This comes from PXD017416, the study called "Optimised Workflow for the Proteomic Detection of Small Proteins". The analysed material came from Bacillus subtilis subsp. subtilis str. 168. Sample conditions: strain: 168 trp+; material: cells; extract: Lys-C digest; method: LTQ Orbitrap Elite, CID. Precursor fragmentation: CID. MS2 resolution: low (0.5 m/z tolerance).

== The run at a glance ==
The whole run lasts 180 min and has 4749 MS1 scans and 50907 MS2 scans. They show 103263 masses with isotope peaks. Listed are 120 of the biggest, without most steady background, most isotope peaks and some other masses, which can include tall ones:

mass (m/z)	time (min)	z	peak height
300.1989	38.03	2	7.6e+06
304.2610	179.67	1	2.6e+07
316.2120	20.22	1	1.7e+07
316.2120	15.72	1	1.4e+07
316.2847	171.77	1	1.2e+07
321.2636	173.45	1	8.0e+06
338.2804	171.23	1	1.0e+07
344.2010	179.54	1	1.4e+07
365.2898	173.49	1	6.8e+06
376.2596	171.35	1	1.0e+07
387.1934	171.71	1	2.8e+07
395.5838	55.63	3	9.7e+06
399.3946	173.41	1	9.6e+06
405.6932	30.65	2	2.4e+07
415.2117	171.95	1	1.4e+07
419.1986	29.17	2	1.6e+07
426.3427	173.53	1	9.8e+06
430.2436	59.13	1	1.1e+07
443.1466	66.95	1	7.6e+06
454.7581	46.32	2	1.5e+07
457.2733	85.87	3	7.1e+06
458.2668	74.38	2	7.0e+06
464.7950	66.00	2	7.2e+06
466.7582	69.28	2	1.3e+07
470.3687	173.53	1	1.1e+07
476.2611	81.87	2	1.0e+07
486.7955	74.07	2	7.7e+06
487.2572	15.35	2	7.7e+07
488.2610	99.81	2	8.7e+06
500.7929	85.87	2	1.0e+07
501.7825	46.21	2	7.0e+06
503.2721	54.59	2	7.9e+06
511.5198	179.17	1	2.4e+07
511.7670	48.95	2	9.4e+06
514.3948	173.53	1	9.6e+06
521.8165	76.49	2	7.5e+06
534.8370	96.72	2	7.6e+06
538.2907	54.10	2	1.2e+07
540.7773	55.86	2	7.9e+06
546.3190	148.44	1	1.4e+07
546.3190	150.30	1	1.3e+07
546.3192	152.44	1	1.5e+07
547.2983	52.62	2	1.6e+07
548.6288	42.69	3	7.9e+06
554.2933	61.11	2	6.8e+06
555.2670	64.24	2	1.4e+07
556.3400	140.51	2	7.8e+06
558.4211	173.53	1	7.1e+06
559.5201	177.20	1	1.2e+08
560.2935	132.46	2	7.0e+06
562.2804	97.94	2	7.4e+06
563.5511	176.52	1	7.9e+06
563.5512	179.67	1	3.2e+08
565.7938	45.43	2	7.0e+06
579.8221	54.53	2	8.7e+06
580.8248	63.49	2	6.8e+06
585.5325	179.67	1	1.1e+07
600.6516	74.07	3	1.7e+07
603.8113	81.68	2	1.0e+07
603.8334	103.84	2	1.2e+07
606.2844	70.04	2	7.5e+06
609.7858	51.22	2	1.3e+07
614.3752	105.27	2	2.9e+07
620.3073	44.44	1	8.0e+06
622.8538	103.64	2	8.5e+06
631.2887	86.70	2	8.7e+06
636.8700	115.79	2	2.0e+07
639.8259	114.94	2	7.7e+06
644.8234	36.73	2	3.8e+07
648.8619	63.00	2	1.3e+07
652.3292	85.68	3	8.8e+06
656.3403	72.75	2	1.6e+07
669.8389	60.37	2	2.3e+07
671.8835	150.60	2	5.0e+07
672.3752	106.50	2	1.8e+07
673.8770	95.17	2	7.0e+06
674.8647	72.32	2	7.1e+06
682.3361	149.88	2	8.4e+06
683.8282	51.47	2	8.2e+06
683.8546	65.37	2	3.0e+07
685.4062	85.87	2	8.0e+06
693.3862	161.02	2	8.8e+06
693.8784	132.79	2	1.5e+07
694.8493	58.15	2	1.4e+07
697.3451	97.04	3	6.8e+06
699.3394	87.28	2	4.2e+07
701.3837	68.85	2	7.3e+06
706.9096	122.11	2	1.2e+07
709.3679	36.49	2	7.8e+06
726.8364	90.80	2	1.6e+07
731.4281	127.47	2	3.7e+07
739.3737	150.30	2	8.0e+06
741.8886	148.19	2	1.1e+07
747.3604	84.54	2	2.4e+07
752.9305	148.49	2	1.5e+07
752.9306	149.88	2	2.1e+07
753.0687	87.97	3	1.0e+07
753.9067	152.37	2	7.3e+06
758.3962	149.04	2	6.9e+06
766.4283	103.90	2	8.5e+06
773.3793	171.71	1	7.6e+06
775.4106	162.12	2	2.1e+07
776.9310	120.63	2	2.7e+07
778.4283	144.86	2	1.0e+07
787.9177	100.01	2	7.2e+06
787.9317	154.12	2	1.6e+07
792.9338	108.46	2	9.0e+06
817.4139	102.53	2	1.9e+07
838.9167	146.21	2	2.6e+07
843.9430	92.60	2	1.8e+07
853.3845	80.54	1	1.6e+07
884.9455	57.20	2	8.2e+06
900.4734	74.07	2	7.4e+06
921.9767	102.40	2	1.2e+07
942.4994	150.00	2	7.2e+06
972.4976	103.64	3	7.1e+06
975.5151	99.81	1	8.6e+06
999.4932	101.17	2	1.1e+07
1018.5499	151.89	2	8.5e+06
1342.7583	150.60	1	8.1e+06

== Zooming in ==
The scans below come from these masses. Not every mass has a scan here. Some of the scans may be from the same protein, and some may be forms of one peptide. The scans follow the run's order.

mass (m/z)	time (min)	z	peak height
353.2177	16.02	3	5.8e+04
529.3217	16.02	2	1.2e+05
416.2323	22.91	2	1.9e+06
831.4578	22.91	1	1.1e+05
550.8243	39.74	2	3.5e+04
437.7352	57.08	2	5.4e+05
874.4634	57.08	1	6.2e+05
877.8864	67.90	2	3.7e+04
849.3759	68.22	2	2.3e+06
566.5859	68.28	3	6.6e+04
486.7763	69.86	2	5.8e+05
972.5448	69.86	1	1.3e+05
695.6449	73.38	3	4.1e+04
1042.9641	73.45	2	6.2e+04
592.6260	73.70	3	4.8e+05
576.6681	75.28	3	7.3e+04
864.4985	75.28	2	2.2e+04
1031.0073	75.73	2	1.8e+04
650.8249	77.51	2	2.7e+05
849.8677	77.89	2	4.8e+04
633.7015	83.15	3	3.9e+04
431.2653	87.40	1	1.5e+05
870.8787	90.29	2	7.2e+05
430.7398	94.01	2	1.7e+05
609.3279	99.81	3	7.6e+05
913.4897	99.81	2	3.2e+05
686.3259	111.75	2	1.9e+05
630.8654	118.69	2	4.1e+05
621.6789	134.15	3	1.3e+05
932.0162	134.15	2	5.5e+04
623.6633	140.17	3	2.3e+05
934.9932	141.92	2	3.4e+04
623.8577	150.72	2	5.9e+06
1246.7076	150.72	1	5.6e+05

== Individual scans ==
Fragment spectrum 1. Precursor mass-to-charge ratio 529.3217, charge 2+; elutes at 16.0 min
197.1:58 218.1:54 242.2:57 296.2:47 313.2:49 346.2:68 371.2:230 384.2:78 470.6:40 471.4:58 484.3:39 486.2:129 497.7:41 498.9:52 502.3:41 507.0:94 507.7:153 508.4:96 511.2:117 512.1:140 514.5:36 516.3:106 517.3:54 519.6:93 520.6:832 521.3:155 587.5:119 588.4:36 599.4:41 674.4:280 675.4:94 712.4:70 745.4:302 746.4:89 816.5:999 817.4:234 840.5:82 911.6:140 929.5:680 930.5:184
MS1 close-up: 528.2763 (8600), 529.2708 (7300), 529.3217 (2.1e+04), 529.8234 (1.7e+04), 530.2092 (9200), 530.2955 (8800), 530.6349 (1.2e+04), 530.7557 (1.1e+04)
Peptide candidates:
* KLAASAGIGAAK [near certain, 99%]
Peak labels: 218.1 [y2+] | 242.2 [b2+] | 296.2 [b3-NH3+] | 313.2 [b3+] | 346.2 [y4+] | 384.2 [b4+] | 471.4 [b5+] | 516.3 [y6+] | 520.6 [precursor-H2O++] | 587.5 [y7+] | 588.4 [y7+ M+1] | 599.4 [b7+] | 674.4 [y8+] | 675.4 [y8+ M+1] | 712.4 [b8+] | 745.4 [y9+] | 746.4 [y9+ M+1] | 816.5 [y10+] | 817.4 [y10+ M+1] | 840.5 [b10+] | 911.6 [b11+] | 929.5 [y11+] | 930.5 [y11+ M+1]

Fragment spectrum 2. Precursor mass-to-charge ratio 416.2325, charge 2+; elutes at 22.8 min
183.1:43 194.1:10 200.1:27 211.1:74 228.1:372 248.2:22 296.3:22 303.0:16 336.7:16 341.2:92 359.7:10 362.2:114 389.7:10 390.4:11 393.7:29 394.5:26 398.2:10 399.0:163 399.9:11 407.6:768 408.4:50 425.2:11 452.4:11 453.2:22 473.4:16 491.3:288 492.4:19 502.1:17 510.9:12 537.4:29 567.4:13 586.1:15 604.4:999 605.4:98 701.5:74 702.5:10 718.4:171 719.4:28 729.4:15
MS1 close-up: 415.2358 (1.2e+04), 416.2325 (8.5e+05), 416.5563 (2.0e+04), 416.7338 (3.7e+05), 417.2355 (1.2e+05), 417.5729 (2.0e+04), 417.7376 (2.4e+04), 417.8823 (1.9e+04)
Peptide candidates:
* LNLENTK [near certain, 99%]
Peak labels: 200.1 [a2+] | 211.1 [b2-NH3+] | 228.1 [b2+] | 248.2 [y2+] | 341.2 [b3+] | 362.2 [y3+] | 407.6 [precursor-H2O++] | 453.2 [b4-NH3+] | 491.3 [y4+] | 492.4 [y4+ M+1] | 604.4 [y5+] | 605.4 [y5+ M+1] | 701.5 [y6-NH3+] | 702.5 [y6-NH3+ M+1] | 718.4 [y6+] | 719.4 [y6+ M+1]

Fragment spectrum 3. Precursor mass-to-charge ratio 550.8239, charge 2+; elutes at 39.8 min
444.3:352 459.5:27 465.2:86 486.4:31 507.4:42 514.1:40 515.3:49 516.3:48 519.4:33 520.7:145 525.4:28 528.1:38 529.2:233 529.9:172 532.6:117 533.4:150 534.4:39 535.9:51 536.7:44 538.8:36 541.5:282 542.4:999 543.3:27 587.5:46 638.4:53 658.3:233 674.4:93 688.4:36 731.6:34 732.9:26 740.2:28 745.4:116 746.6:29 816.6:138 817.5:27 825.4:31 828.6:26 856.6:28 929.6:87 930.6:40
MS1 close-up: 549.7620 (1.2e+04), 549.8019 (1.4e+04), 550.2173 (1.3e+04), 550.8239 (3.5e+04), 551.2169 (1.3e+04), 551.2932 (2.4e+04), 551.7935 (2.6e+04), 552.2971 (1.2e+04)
Relative to scan 1, the neutral mass is about 43.00 Da heavier. Recurring here: scan 1's y7+, y8+, y9+, y10+ and y11+.
Peptide candidates:
* [+43.0058]-KLAASAGIGAAK [likely, 80%]
* K[+43.0058]LAASAGIGAAK [long shot, 10%]
Peak labels, taking the likeliest candidate: 459.5 [y5+] | 465.2 [y11++] | 486.4 [a5+] | 587.5 [y7+] | 674.4 [y8+] | 745.4 [y9+] | 816.6 [y10+] | 817.5 [y10+ M+1] | 929.6 [y11+] | 930.6 [y11+ M+1]

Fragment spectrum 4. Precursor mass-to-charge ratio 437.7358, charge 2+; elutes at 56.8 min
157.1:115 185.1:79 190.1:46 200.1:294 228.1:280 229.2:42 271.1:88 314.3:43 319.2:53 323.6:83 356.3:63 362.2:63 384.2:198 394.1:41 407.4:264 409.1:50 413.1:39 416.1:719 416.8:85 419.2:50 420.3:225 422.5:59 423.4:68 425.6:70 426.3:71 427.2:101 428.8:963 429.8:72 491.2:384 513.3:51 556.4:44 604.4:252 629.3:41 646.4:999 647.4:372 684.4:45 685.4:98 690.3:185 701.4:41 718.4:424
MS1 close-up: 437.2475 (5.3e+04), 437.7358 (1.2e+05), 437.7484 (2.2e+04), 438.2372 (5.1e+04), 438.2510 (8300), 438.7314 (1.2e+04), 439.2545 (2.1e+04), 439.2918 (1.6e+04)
Against scan 2, this peptide measures about 43.01 Da heavier. The peaks in common include that scan's y3+, y4+, y5+ and y6+. Shifted by that mass: that scan's b2+ to 271.1, b3+ to 384.2.
Peptide candidates:
* [+43.0058]-LNLENTK [very likely, 90%]
Peak labels: 157.1 [b1+] | 271.1 [b2+] | 356.3 [a3+] | 362.2 [y3+] | 384.2 [b3+] | 428.8 [precursor-H2O++] | 491.2 [y4+] | 513.3 [b4+] | 604.4 [y5+] | 701.4 [y6-NH3+] | 718.4 [y6+]

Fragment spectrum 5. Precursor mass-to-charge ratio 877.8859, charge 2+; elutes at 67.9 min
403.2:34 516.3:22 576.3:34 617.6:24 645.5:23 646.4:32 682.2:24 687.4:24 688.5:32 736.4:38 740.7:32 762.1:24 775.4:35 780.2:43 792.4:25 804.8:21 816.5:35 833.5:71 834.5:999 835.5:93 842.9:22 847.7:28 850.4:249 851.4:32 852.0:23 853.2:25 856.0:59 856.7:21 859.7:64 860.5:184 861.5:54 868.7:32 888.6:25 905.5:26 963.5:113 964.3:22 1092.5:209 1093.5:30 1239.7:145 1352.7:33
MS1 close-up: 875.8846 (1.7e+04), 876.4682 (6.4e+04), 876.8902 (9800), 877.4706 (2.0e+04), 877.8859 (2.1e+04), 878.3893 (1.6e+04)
Peptide candidates:
* SNSNLFEINC[+57.0215]NE[+57.0215]EK [toss-up, 40%]
* SNSNLFEINC[+57.0215]NEE[+57.0215]K [long shot, 30%]
Peak labels, taking the likeliest candidate: 403.2 [b4+] | 516.3 [b5+] | 576.3 [y4+] | 645.5 [b6-H2O+] | 646.4 [b6-NH3+] | 736.4 [y5+] | 775.4 [b7-NH3+] | 792.4 [b7+] | 834.5 [y13++] | 850.4 [y6+] | 851.4 [y6+ M+1] | 888.6 [b8-NH3+] | 905.5 [b8+] | 963.5 [y7+] | 964.3 [y7+ M+1] | 1092.5 [y8+] | 1093.5 [y8+ M+1] | 1239.7 [y9+] | 1352.7 [y10+]

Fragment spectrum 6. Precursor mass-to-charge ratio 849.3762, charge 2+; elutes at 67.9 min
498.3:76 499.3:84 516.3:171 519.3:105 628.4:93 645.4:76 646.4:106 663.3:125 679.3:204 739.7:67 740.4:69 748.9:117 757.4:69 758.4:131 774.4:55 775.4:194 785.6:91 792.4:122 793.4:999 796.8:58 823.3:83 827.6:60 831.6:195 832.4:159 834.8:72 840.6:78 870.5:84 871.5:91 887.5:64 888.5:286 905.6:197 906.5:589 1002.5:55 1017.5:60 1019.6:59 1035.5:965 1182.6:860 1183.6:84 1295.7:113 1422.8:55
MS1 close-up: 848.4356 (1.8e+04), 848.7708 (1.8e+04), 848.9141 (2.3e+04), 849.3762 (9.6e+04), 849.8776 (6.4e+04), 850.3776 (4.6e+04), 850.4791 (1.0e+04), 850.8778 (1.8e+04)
Peptide candidates:
* SNSNLFEINC[+57.0215]NEEK [near certain, 99%]
Peak labels: 498.3 [b5-H2O+] | 499.3 [b5-NH3+] | 516.3 [b5+] | 519.3 [y4+] | 645.4 [b6-H2O+] | 646.4 [b6-NH3+] | 663.3 [b6+] | 679.3 [y5+] | 748.9 [y12++] | 774.4 [b7-H2O+] | 775.4 [b7-NH3+ or y6-H2O+] | 792.4 [b7+] | 793.4 [y6+] | 840.6 [precursor-H2O++] | 887.5 [b8-H2O+] | 888.5 [b8-NH3+ or y7-H2O+] | 905.6 [b8+] | 906.5 [y7+] | 1002.5 [b9-NH3+] | 1017.5 [y8-H2O+] | 1019.6 [b9+] | 1035.5 [y8+] | 1182.6 [y9+] | 1183.6 [y9+ M+1] | 1295.7 [y10+] | 1422.8 [b12+]

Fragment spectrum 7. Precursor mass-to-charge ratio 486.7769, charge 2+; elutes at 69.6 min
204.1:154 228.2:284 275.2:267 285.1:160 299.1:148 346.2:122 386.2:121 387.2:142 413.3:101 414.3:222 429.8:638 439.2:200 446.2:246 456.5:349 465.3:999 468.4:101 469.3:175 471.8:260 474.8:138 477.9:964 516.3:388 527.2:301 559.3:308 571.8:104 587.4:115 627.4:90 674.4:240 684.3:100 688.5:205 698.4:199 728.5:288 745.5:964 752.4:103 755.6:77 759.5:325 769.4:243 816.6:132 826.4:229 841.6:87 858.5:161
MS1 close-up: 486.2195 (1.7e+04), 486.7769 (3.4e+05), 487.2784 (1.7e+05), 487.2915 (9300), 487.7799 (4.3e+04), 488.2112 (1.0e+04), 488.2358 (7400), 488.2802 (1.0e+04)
Against scan 1, this peptide measures about 85.09 Da lighter. The peaks in common include scan 1's y4+, y6+, y7+, y8+, y9+ and y10+. Moved by the same mass: scan 1's b3+ to 228.2 (b2+ here), b4+ to 299.1 (b3+ here), b5+ to 386.2 (b4+ here), b8+ to 627.4 (b7+ here), b10+ to 755.6 (b9+ here).
Peptide candidates:
* [+43.0058]-LAASAGIGAAK [very likely, 85%]
Peak labels: 228.2 [b2+] | 299.1 [b3+] | 346.2 [y4+] | 386.2 [b4+] | 439.2 [b5-H2O+] | 477.9 [precursor-H2O++] | 516.3 [y6+] | 587.4 [y7+] | 627.4 [b7+] | 674.4 [y8+] | 684.3 [b8+] | 745.5 [y9+] | 755.6 [b9+] | 816.6 [y10+] | 826.4 [b10+]

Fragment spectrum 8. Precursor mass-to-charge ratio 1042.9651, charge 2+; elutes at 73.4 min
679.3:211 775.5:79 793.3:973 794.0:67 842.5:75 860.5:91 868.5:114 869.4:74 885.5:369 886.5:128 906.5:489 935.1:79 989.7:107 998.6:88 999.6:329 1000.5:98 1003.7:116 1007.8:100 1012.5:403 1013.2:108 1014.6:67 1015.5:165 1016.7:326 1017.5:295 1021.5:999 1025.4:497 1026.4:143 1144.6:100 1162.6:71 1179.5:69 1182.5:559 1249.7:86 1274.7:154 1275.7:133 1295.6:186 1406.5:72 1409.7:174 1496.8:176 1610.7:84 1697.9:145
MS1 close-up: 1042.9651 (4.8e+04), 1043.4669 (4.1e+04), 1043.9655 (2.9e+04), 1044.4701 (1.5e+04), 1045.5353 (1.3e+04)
Against scan 6, this peptide measures about 387.18 Da heavier. The peaks in common include that scan's y5+, y6+, y7+, y9+ and y10+. Shifted by that mass: scan 6's b7+ to 1179.5 (b10+ here), b9+ to 1406.5 (b12+ here).
Peptide candidates:
* ESK[+43.0058]SNSNLFEINC[+57.0215]NEEK [very likely, 85%]
Peak labels: 679.3 [y5+] | 775.5 [y6-H2O+] | 793.3 [y6+] | 885.5 [b8-H2O+] | 906.5 [y7+] | 935.1 [y15++] | 1162.6 [b10-NH3+] | 1179.5 [b10+] | 1182.5 [y9+] | 1274.7 [b11-H2O+] | 1295.6 [y10+] | 1406.5 [b12+] | 1409.7 [y11+] | 1496.8 [y12+] | 1610.7 [y13+] | 1697.9 [y14+]

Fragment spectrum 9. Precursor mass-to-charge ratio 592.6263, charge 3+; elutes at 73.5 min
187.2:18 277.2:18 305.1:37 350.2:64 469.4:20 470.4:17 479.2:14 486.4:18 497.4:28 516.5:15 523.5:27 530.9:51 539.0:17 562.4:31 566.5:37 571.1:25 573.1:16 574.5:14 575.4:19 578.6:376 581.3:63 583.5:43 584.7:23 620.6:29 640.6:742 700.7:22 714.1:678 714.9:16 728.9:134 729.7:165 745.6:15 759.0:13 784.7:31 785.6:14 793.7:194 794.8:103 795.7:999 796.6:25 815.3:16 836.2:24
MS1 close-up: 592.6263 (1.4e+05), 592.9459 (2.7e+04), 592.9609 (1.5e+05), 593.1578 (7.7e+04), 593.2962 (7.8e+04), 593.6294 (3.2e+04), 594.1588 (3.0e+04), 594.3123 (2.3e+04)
Peptide candidates:
* DAYFPGEEVQGTVHVK [very likely, 90%]
Peak labels: 350.2 [b3+] | 469.4 [a4+] | 497.4 [b4+] | 530.9 [y14+++] | 583.5 [y5+] | 640.6 [y6+ or y12++] | 714.1 [y13++] | 795.7 [y14++]

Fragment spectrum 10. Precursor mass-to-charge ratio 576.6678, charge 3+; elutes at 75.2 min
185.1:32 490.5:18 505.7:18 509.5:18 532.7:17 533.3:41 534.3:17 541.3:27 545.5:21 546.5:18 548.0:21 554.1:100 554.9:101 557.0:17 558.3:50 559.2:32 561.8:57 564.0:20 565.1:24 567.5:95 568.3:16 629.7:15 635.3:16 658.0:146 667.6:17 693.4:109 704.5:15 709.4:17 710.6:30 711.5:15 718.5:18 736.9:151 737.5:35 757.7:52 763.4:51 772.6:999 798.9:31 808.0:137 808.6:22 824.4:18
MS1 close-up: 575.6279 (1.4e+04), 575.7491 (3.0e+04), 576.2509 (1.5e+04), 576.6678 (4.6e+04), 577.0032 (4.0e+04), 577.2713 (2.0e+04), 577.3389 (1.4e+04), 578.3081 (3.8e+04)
Peptide candidates:
* LAASAGIGAAKVDTILEK [very likely, 90%]
Peak labels: 185.1 [b2+] | 658.0 [y13++] | 693.4 [y14++] | 736.9 [y15++] | 772.6 [y16++] | 808.0 [y17++]

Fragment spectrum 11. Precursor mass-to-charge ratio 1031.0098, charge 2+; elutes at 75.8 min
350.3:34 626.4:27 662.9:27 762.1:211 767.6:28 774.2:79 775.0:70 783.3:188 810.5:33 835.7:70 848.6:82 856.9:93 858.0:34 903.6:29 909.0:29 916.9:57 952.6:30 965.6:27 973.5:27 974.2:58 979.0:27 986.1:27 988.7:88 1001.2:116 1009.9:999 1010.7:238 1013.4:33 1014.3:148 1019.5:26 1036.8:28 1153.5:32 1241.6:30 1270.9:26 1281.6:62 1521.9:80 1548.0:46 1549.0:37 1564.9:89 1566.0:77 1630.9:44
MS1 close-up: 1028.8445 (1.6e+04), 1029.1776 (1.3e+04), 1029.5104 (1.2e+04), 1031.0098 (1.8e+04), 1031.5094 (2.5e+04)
Peptide candidates:
* DAYFPGEEVQGTVHVK[+43.0058]GGK [long shot, 25%]
* DAYFPGEEVQGTVHVKGGK[+43.0058] [long shot, 10%]
Peak labels, taking the likeliest candidate: 350.3 [b3+] | 762.1 [b7-H2O+] | 767.6 [y7+] | 783.3 [y15++] | 856.9 [y16++] | 973.5 [y18++] | 1281.6 [y12+] | 1564.9 [y15+] | 1566.0 [y15+ M+1]

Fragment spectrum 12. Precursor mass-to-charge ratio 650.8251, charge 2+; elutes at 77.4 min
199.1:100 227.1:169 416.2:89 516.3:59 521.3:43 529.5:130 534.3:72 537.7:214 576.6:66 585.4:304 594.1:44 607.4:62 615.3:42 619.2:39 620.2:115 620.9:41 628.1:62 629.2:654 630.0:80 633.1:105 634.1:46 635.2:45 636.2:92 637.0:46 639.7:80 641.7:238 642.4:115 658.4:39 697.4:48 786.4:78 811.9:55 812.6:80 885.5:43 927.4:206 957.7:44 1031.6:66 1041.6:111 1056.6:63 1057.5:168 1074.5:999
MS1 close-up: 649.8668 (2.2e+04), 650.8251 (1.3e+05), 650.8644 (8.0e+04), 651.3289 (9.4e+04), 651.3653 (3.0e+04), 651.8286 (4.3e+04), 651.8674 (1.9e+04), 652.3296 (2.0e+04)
Peptide candidates:
* IIFDDYK[+43.0058]ESK [likely, 80%]
* IIFDDYKESK[+43.0058] [long shot, 5%]
Peak labels, taking the likeliest candidate: 199.1 [a2+] | 227.1 [b2+] | 516.3 [y4-H2O+] | 534.3 [y4+] | 537.7 [y8++] | 585.4 [y9-H2O++] | 641.7 [precursor-H2O++] | 697.4 [y5+] | 927.4 [y7+] | 1056.6 [y8-H2O+] | 1057.5 [y8-NH3+] | 1074.5 [y8+]

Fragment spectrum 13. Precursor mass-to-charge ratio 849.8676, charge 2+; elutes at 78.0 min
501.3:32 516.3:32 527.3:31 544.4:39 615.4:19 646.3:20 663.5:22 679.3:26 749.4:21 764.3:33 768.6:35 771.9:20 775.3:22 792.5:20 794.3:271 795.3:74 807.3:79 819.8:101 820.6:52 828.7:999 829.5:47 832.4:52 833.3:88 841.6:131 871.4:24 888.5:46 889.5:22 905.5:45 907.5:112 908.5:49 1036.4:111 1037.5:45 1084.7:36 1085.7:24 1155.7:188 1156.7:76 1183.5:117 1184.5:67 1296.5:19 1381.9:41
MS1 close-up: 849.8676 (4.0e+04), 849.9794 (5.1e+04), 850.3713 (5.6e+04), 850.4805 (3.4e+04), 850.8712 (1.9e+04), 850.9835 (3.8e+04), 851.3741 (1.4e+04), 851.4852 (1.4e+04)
Compared with scan 6, the neutral mass is about 0.98 Da heavier. Shared peaks include scan 6's b5+, b7+, b8+ and y5+.
Peptide candidates:
* SNSNLFEIN[+0.9840]C[+57.0215]NEEK [likely, 80%]
* SNSNLFEINC[+57.0215]N[+0.9840]EEK [long shot, 15%]
Peak labels, taking the likeliest candidate: 501.3 [y4-H2O+] | 516.3 [b5+] | 646.3 [b6-NH3+] | 679.3 [y5+] | 749.4 [y12++] | 775.3 [b7-NH3+] | 792.5 [b7+] | 794.3 [y6+] | 795.3 [y6+ M+1] | 888.5 [b8-NH3+] | 905.5 [b8+] | 907.5 [y7+] | 908.5 [y7+ M+1] | 1036.4 [y8+] | 1037.5 [y8+ M+1] | 1183.5 [y9+] | 1184.5 [y9+ M+1] | 1296.5 [y10+]

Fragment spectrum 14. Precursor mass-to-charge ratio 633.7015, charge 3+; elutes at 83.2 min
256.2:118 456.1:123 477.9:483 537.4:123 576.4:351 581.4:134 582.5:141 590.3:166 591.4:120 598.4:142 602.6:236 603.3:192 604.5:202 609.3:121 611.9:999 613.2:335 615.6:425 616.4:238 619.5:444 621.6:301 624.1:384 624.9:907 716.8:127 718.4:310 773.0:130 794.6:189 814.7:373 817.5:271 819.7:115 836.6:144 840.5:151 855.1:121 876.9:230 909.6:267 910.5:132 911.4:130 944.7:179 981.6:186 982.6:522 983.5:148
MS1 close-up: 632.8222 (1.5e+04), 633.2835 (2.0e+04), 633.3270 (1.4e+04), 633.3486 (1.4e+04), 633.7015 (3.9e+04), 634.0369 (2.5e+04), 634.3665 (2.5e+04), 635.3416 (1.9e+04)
Peptide candidates:
* KLAASAGIGAAK[+43.0058]VDTILEK [toss-up, 40%]
Peak labels: 456.1 [b11++] | 581.4 [b7-H2O+] | 582.5 [b13-H2O++ or b7-NH3+] | 603.3 [y5+] | 718.4 [y6+] | 817.5 [y7+] | 840.5 [b10+] | 876.9 [b18++ or y18-H2O++]

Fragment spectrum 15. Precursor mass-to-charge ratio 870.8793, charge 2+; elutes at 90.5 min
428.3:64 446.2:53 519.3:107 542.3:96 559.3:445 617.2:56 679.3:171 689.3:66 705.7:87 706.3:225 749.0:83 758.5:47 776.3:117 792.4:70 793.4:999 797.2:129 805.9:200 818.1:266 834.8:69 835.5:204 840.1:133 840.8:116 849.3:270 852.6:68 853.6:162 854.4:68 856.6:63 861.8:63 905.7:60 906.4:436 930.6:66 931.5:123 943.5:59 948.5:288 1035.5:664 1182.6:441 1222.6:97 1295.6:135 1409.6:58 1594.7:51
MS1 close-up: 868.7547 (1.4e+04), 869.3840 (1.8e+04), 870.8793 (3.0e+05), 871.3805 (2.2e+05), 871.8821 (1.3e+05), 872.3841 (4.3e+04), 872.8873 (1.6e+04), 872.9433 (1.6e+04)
Against scan 6, the neutral mass is about 43.01 Da heavier. Shared peaks include scan 6's y4+, y5+, y6+, y7+, y8+, y9+, y10+ and y12++. Shifted by that mass: that scan's b5+ to 559.3, b6+ to 706.3, b7+ to 835.5, b8+ to 948.5.
Peptide candidates:
* [+43.0058]-SNSNLFEINC[+57.0215]NEEK [very likely, 85%]
Peak labels: 428.3 [b4-H2O+] | 446.2 [b4+] | 519.3 [y4+] | 542.3 [b5-NH3+] | 559.3 [b5+] | 679.3 [y5+] | 689.3 [b6-NH3+] | 705.7 [y11++] | 706.3 [b6+] | 749.0 [y12++] | 776.3 [y6-NH3+] | 793.4 [y6+] | 805.9 [y13++] | 835.5 [b7+] | 861.8 [precursor-H2O++] | 906.4 [y7+] | 930.6 [b8-H2O+] | 931.5 [b8-NH3+] | 948.5 [b8+] | 1035.5 [y8+] | 1182.6 [y9+] | 1222.6 [b10+] | 1295.6 [y10+] | 1409.6 [y11+] | 1594.7 [b13+]

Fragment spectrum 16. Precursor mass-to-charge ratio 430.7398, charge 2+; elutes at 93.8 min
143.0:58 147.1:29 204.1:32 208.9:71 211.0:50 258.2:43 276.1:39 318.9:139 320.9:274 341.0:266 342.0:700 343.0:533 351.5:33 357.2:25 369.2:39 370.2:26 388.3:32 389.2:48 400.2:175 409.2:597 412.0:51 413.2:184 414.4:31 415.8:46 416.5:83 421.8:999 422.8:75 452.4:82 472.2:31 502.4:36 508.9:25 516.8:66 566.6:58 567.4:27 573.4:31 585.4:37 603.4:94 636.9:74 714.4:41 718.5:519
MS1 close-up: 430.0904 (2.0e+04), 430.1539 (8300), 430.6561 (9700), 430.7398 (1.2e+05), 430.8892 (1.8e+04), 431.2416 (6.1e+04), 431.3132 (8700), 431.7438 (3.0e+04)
Peptide candidates:
* [+43.0058]-VDTILEK [likely, 80%]
Peak labels: 143.0 [b1+] | 147.1 [y1+] | 276.1 [y2+] | 389.2 [y3+] | 421.8 [precursor-H2O++] | 472.2 [b4+] | 502.4 [y4+] | 567.4 [b5-H2O+] | 603.4 [y5+] | 714.4 [b6+] | 718.5 [y6+]

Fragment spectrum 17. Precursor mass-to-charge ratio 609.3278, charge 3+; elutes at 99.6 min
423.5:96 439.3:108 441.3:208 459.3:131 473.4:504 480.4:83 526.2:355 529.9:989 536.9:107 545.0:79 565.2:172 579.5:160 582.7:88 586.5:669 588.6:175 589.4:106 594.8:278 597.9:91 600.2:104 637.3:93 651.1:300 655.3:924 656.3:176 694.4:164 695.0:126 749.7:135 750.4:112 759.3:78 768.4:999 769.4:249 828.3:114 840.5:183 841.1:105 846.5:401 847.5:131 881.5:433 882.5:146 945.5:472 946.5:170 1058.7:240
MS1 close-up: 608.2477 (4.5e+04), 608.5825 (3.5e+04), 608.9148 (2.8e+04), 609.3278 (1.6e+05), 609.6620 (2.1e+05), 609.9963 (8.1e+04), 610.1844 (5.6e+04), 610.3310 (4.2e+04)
Peptide candidates:
* AVVRDFSAVLLESEYK [near certain, 99%]
Peak labels: 439.3 [y3+] | 441.3 [y7++] | 473.4 [b9++] | 526.2 [y4+ or y9++] | 529.9 [b10++] | 586.5 [b11++] | 637.3 [y5-H2O+] | 651.1 [b12++] | 655.3 [y5+] | 656.3 [y5+ M+1] | 694.4 [b13++] | 759.3 [b14++] | 768.4 [y6+] | 769.4 [y6+ M+1] | 840.5 [b15++] | 846.5 [b8+] | 847.5 [b8+ M+1] | 881.5 [y7+] | 882.5 [y7+ M+1] | 945.5 [b9+] | 946.5 [b9+ M+1] | 1058.7 [b10+]

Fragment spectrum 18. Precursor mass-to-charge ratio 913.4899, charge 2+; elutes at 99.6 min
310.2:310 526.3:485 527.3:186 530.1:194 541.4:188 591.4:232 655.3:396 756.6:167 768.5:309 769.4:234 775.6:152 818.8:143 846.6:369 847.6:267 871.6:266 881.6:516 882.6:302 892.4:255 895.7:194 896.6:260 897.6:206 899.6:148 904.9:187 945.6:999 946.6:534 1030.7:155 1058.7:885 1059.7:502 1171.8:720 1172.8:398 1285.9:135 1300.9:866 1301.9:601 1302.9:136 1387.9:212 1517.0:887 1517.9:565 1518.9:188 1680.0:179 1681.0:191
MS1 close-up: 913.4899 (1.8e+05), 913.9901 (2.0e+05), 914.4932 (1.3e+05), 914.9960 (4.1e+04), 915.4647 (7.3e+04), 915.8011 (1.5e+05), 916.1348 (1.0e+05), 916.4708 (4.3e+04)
Same neutral mass as scan 17, at another charge and at about the same time. Shared peaks include scan 17's b8+, b9+, b10+, b10++, y5+, y6+ and y7+.
Peptide candidates:
* AVVRDFSAVLLESEYK [near certain, 99%]
Peak labels: 310.2 [y2+] | 526.3 [y4+] | 527.3 [y4+ M+1] | 530.1 [b10++] | 541.4 [b5+] | 655.3 [y5+] | 768.5 [y6+] | 775.6 [b7+] | 846.6 [b8+] | 881.6 [y7+] | 882.6 [y7+ M+1] | 945.6 [b9+] | 946.6 [b9+ M+1] | 1030.7 [a10+] | 1058.7 [b10+] | 1059.7 [b10+ M+1] | 1171.8 [b11+] | 1172.8 [b11+ M+1] | 1285.9 [y11+] | 1300.9 [b12+] | 1301.9 [b12+ M+1] | 1387.9 [b13+] | 1517.0 [b14+] | 1517.9 [b14+ M+1] | 1680.0 [b15+] | 1681.0 [b15+ M+1]

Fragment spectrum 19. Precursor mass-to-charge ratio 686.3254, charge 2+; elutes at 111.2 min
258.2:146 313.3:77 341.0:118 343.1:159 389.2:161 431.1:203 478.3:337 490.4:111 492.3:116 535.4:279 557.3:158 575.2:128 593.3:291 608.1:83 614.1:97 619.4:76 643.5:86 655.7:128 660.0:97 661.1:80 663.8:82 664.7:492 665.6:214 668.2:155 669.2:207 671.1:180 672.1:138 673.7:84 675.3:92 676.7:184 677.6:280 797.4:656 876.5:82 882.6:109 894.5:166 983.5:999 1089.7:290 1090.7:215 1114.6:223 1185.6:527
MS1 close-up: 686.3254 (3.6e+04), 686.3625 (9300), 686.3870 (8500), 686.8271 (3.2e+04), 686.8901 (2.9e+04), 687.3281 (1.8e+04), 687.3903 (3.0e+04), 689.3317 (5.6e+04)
Peptide candidates:
* SVAMWDFGPSFK [near certain, 99%]
Peak labels: 258.2 [b3+] | 389.2 [b4+] | 478.3 [y4+] | 492.3 [y8++] | 535.4 [y5+] | 557.3 [b5-H2O+] | 575.2 [b5+] | 593.3 [y10++] | 677.6 [precursor-H2O++] | 797.4 [y7+] | 876.5 [b8-H2O+] | 894.5 [b8+] | 983.5 [y8+] | 1114.6 [y9+] | 1185.6 [y10+]

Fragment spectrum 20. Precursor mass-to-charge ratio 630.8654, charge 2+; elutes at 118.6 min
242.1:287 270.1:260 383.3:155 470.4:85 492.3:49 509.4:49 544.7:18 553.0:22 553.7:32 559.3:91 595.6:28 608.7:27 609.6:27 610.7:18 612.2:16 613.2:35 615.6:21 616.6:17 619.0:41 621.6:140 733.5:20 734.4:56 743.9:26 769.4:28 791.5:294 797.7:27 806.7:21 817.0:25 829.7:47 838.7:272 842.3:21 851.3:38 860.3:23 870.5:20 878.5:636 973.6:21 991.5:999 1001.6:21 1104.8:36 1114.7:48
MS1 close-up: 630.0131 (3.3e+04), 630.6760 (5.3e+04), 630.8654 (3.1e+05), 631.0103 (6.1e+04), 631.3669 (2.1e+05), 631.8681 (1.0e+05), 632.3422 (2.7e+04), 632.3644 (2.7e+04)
Peptide candidates:
* [+57.0215]-VLISGIETMIK [likely, 80%]
Peak labels: 242.1 [a2+ or y2-H2O+] | 270.1 [b2+] | 383.3 [b3+] | 470.4 [b4+] | 492.3 [y4+] | 509.4 [b5-H2O+] | 553.0 [y10++] | 621.6 [precursor-H2O++] | 734.4 [y6+] | 769.4 [b7+] | 791.5 [y7+] | 870.5 [b8+] | 878.5 [y8+] | 991.5 [y9+] | 1001.6 [b9+] | 1114.7 [b10+]

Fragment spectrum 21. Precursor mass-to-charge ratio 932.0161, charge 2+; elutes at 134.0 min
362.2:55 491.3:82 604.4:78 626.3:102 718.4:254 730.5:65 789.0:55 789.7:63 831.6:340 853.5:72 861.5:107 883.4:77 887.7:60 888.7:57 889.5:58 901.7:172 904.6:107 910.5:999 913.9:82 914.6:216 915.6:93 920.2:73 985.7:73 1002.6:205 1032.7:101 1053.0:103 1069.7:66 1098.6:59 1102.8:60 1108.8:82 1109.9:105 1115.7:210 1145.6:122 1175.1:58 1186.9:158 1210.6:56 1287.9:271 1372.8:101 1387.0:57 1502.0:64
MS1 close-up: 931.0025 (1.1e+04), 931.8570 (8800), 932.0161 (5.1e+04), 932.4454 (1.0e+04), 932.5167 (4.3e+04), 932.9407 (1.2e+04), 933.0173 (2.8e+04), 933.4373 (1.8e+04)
Against scan 4, this peptide measures about 988.56 Da heavier. Shared peaks include that scan's y3+, y4+, y5+ and y6+. Shifted by that mass: that scan's b1+ to 1145.6 (b10+ here), b3+ to 1372.8 (b12+ here), b4+ to 1502.0 (b13+ here).
Peptide candidates:
* LESFVTALK[+43.0058]LNLENTK [very likely, 90%]
Peak labels: 362.2 [y3+] | 491.3 [y4+] | 604.4 [y5+] | 718.4 [y6+] | 730.5 [b7-H2O+] | 831.6 [y7+] | 861.5 [b8+] | 985.7 [y8-NH3+] | 1002.6 [y8+] | 1032.7 [b9+] | 1115.7 [y9+] | 1145.6 [b10+] | 1186.9 [y10+] | 1287.9 [y11+] | 1372.8 [b12+] | 1387.0 [y12+] | 1502.0 [b13+]

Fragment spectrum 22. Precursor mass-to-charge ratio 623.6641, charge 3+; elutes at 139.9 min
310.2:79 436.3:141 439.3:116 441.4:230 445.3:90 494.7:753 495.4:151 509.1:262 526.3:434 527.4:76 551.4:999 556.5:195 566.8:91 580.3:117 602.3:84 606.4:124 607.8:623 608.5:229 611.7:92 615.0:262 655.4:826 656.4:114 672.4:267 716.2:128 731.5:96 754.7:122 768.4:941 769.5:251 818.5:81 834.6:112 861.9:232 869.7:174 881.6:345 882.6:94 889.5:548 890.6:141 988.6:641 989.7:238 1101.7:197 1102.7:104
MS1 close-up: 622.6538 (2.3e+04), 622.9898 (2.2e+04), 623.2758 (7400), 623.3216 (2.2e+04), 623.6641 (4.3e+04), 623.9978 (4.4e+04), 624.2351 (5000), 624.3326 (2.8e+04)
Relative to scan 18, the neutral mass is about 43.01 Da heavier. The peaks in common include scan 18's y2+, y5+, y6+ and y7+. Shifted by that mass, divided by the ion's charge: that scan's b7+ to 818.5, b8+ to 889.5, b9+ to 988.6, b10+ to 1101.7, b10++ to 551.4.
Peptide candidates:
* [+43.0058]-AVVRDFSAVLLESEYK [likely, 70%]
Peak labels: 310.2 [y2+] | 436.3 [b8-H2O++] | 439.3 [y3+] | 441.4 [y7++ or a4+] | 445.3 [b8++] | 494.7 [b9++] | 526.3 [y4+ or y9++] | 551.4 [b10++] | 607.8 [b11++] | 655.4 [y5+] | 656.4 [y5+ M+1] | 672.4 [b12++] | 716.2 [b13++] | 731.5 [b6+] | 768.4 [y6+] | 769.5 [y6+ M+1] | 818.5 [b7+] | 881.6 [y7+] | 882.6 [y7+ M+1] | 889.5 [b8+] | 890.6 [b8+ M+1] | 988.6 [b9+] | 989.7 [b9+ M+1] | 1101.7 [b10+] | 1102.7 [b10+ M+1]

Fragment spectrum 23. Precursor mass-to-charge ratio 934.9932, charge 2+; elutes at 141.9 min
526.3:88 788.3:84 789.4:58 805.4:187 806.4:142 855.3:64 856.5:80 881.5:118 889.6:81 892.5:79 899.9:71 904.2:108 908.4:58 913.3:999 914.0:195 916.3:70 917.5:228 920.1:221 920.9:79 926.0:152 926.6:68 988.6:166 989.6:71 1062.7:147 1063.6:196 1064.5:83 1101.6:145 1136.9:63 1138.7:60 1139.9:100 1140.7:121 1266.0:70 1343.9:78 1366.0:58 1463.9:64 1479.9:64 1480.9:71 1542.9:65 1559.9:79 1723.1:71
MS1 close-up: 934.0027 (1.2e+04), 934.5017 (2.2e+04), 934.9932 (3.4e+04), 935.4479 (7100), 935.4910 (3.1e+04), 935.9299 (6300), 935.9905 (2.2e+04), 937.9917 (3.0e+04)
Peptide candidates:
* [+43.0058]-AVVRDFSAVLLESEYK [long shot, 25%]
Peak labels: 526.3 [y4+] | 881.5 [y7+] | 889.6 [b8+] | 926.0 [precursor-H2O++] | 988.6 [b9+] | 989.6 [b9+ M+1] | 1101.6 [b10+] | 1138.7 [y10+] | 1343.9 [b12+] | 1542.9 [b14-NH3+] | 1559.9 [b14+] | 1723.1 [b15+]

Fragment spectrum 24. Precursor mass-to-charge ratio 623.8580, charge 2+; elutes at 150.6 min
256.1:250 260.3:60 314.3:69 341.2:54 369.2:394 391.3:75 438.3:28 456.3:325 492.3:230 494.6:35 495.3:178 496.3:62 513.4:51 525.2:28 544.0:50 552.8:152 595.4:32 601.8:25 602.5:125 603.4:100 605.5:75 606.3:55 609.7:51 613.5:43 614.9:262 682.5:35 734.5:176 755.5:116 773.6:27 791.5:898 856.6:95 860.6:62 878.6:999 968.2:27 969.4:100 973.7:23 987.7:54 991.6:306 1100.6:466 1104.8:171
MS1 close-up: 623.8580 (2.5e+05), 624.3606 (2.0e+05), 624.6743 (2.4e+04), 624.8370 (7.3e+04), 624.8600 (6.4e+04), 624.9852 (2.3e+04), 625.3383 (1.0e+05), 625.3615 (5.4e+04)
Peptide candidates:
* [+43.0058]-VLISGIETMIK [very likely, 90%]
Peak labels: 256.1 [b2+] | 260.3 [y2+] | 341.2 [a3+] | 369.2 [b3+] | 391.3 [y3+] | 438.3 [b4-H2O+] | 456.3 [b4+] | 492.3 [y4+] | 495.3 [b5-H2O+] | 513.4 [b5+] | 552.8 [y10++] | 614.9 [precursor-H2O++] | 734.5 [y6+] | 755.5 [b7+] | 773.6 [y7-H2O+] | 791.5 [y7+] | 856.6 [b8+] | 860.6 [y8-H2O+] | 878.6 [y8+] | 973.7 [y9-H2O+] | 987.7 [b9+] | 991.6 [y9+] | 1100.6 [b10+] | 1104.8 [y10+]

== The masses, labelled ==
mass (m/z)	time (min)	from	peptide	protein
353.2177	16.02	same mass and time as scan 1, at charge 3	KLAASAGIGAAK	spo0M
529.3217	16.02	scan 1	KLAASAGIGAAK	spo0M
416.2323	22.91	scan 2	LNLENTK	wapI
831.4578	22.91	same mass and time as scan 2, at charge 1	LNLENTK	wapI
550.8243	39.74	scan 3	[+43.0058]-KLAASAGIGAAK (site uncertain)	spo0M
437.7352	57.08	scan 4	[+43.0058]-LNLENTK	wapI
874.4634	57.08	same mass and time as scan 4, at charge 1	[+43.0058]-LNLENTK	wapI
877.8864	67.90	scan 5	SNSNLFEINC[+57.0215]NE[+57.0215]EK (only a guess)	wapI, if the peptide is right
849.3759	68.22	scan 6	SNSNLFEINC[+57.0215]NEEK	wapI
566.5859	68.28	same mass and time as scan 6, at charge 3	SNSNLFEINC[+57.0215]NEEK	wapI
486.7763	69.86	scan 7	[+43.0058]-LAASAGIGAAK	spo0M
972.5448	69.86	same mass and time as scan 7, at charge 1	[+43.0058]-LAASAGIGAAK	spo0M
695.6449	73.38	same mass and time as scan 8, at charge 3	ESK[+43.0058]SNSNLFEINC[+57.0215]NEEK	wapI
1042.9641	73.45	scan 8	ESK[+43.0058]SNSNLFEINC[+57.0215]NEEK	wapI
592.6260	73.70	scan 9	DAYFPGEEVQGTVHVK	spo0M
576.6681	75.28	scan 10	LAASAGIGAAKVDTILEK	spo0M
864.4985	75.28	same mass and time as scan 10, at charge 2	LAASAGIGAAKVDTILEK	spo0M
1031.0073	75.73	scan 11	DAYFPGEEVQGTVHVK[+43.0058]GGK (only a guess)	spo0M, if the peptide is right
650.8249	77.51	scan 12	IIFDDYK[+43.0058]ESK (site uncertain)	wapI
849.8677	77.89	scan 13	SNSNLFEIN[+0.9840]C[+57.0215]NEEK (site uncertain)	wapI
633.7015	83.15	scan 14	KLAASAGIGAAK[+43.0058]VDTILEK (only a guess)	spo0M, if the peptide is right
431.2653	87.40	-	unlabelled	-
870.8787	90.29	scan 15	[+43.0058]-SNSNLFEINC[+57.0215]NEEK	wapI
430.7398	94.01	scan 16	[+43.0058]-VDTILEK (uncertain)	spo0M, if the peptide is right
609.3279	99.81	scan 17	AVVRDFSAVLLESEYK	wapI
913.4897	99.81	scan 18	AVVRDFSAVLLESEYK	wapI
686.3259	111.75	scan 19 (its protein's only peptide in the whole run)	SVAMWDFGPSFK	oppB (rests on one peptide)
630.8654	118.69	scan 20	[+57.0215]-VLISGIETMIK (uncertain)	wapI, if the peptide is right
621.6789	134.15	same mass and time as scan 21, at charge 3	LESFVTALK[+43.0058]LNLENTK	wapI
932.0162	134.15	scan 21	LESFVTALK[+43.0058]LNLENTK	wapI
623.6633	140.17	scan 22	[+43.0058]-AVVRDFSAVLLESEYK (uncertain)	wapI, if the peptide is right
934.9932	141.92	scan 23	[+43.0058]-AVVRDFSAVLLESEYK (only a guess)	wapI, if the peptide is right
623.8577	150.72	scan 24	[+43.0058]-VLISGIETMIK	wapI
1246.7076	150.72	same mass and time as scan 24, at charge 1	[+43.0058]-VLISGIETMIK	wapI

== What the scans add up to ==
- Scans 1, 3, 7, 9 and 10: 4 peptides of Sporulation-control protein spo0M (spo0M, P71088). These scans cover residues 6-40 of its 258 residues. Scans 11, 14 and 16 may belong here too.
- Scans 2, 4, 6, 8, 12, 13, 15, 17, 18, 21 and 24: 7 peptides of Immunity protein WapI (wapI, Q07836). These scans cover residues 39-65 and 97-136 of its 142 residues. Scans 5, 20, 22 and 23 may belong here too.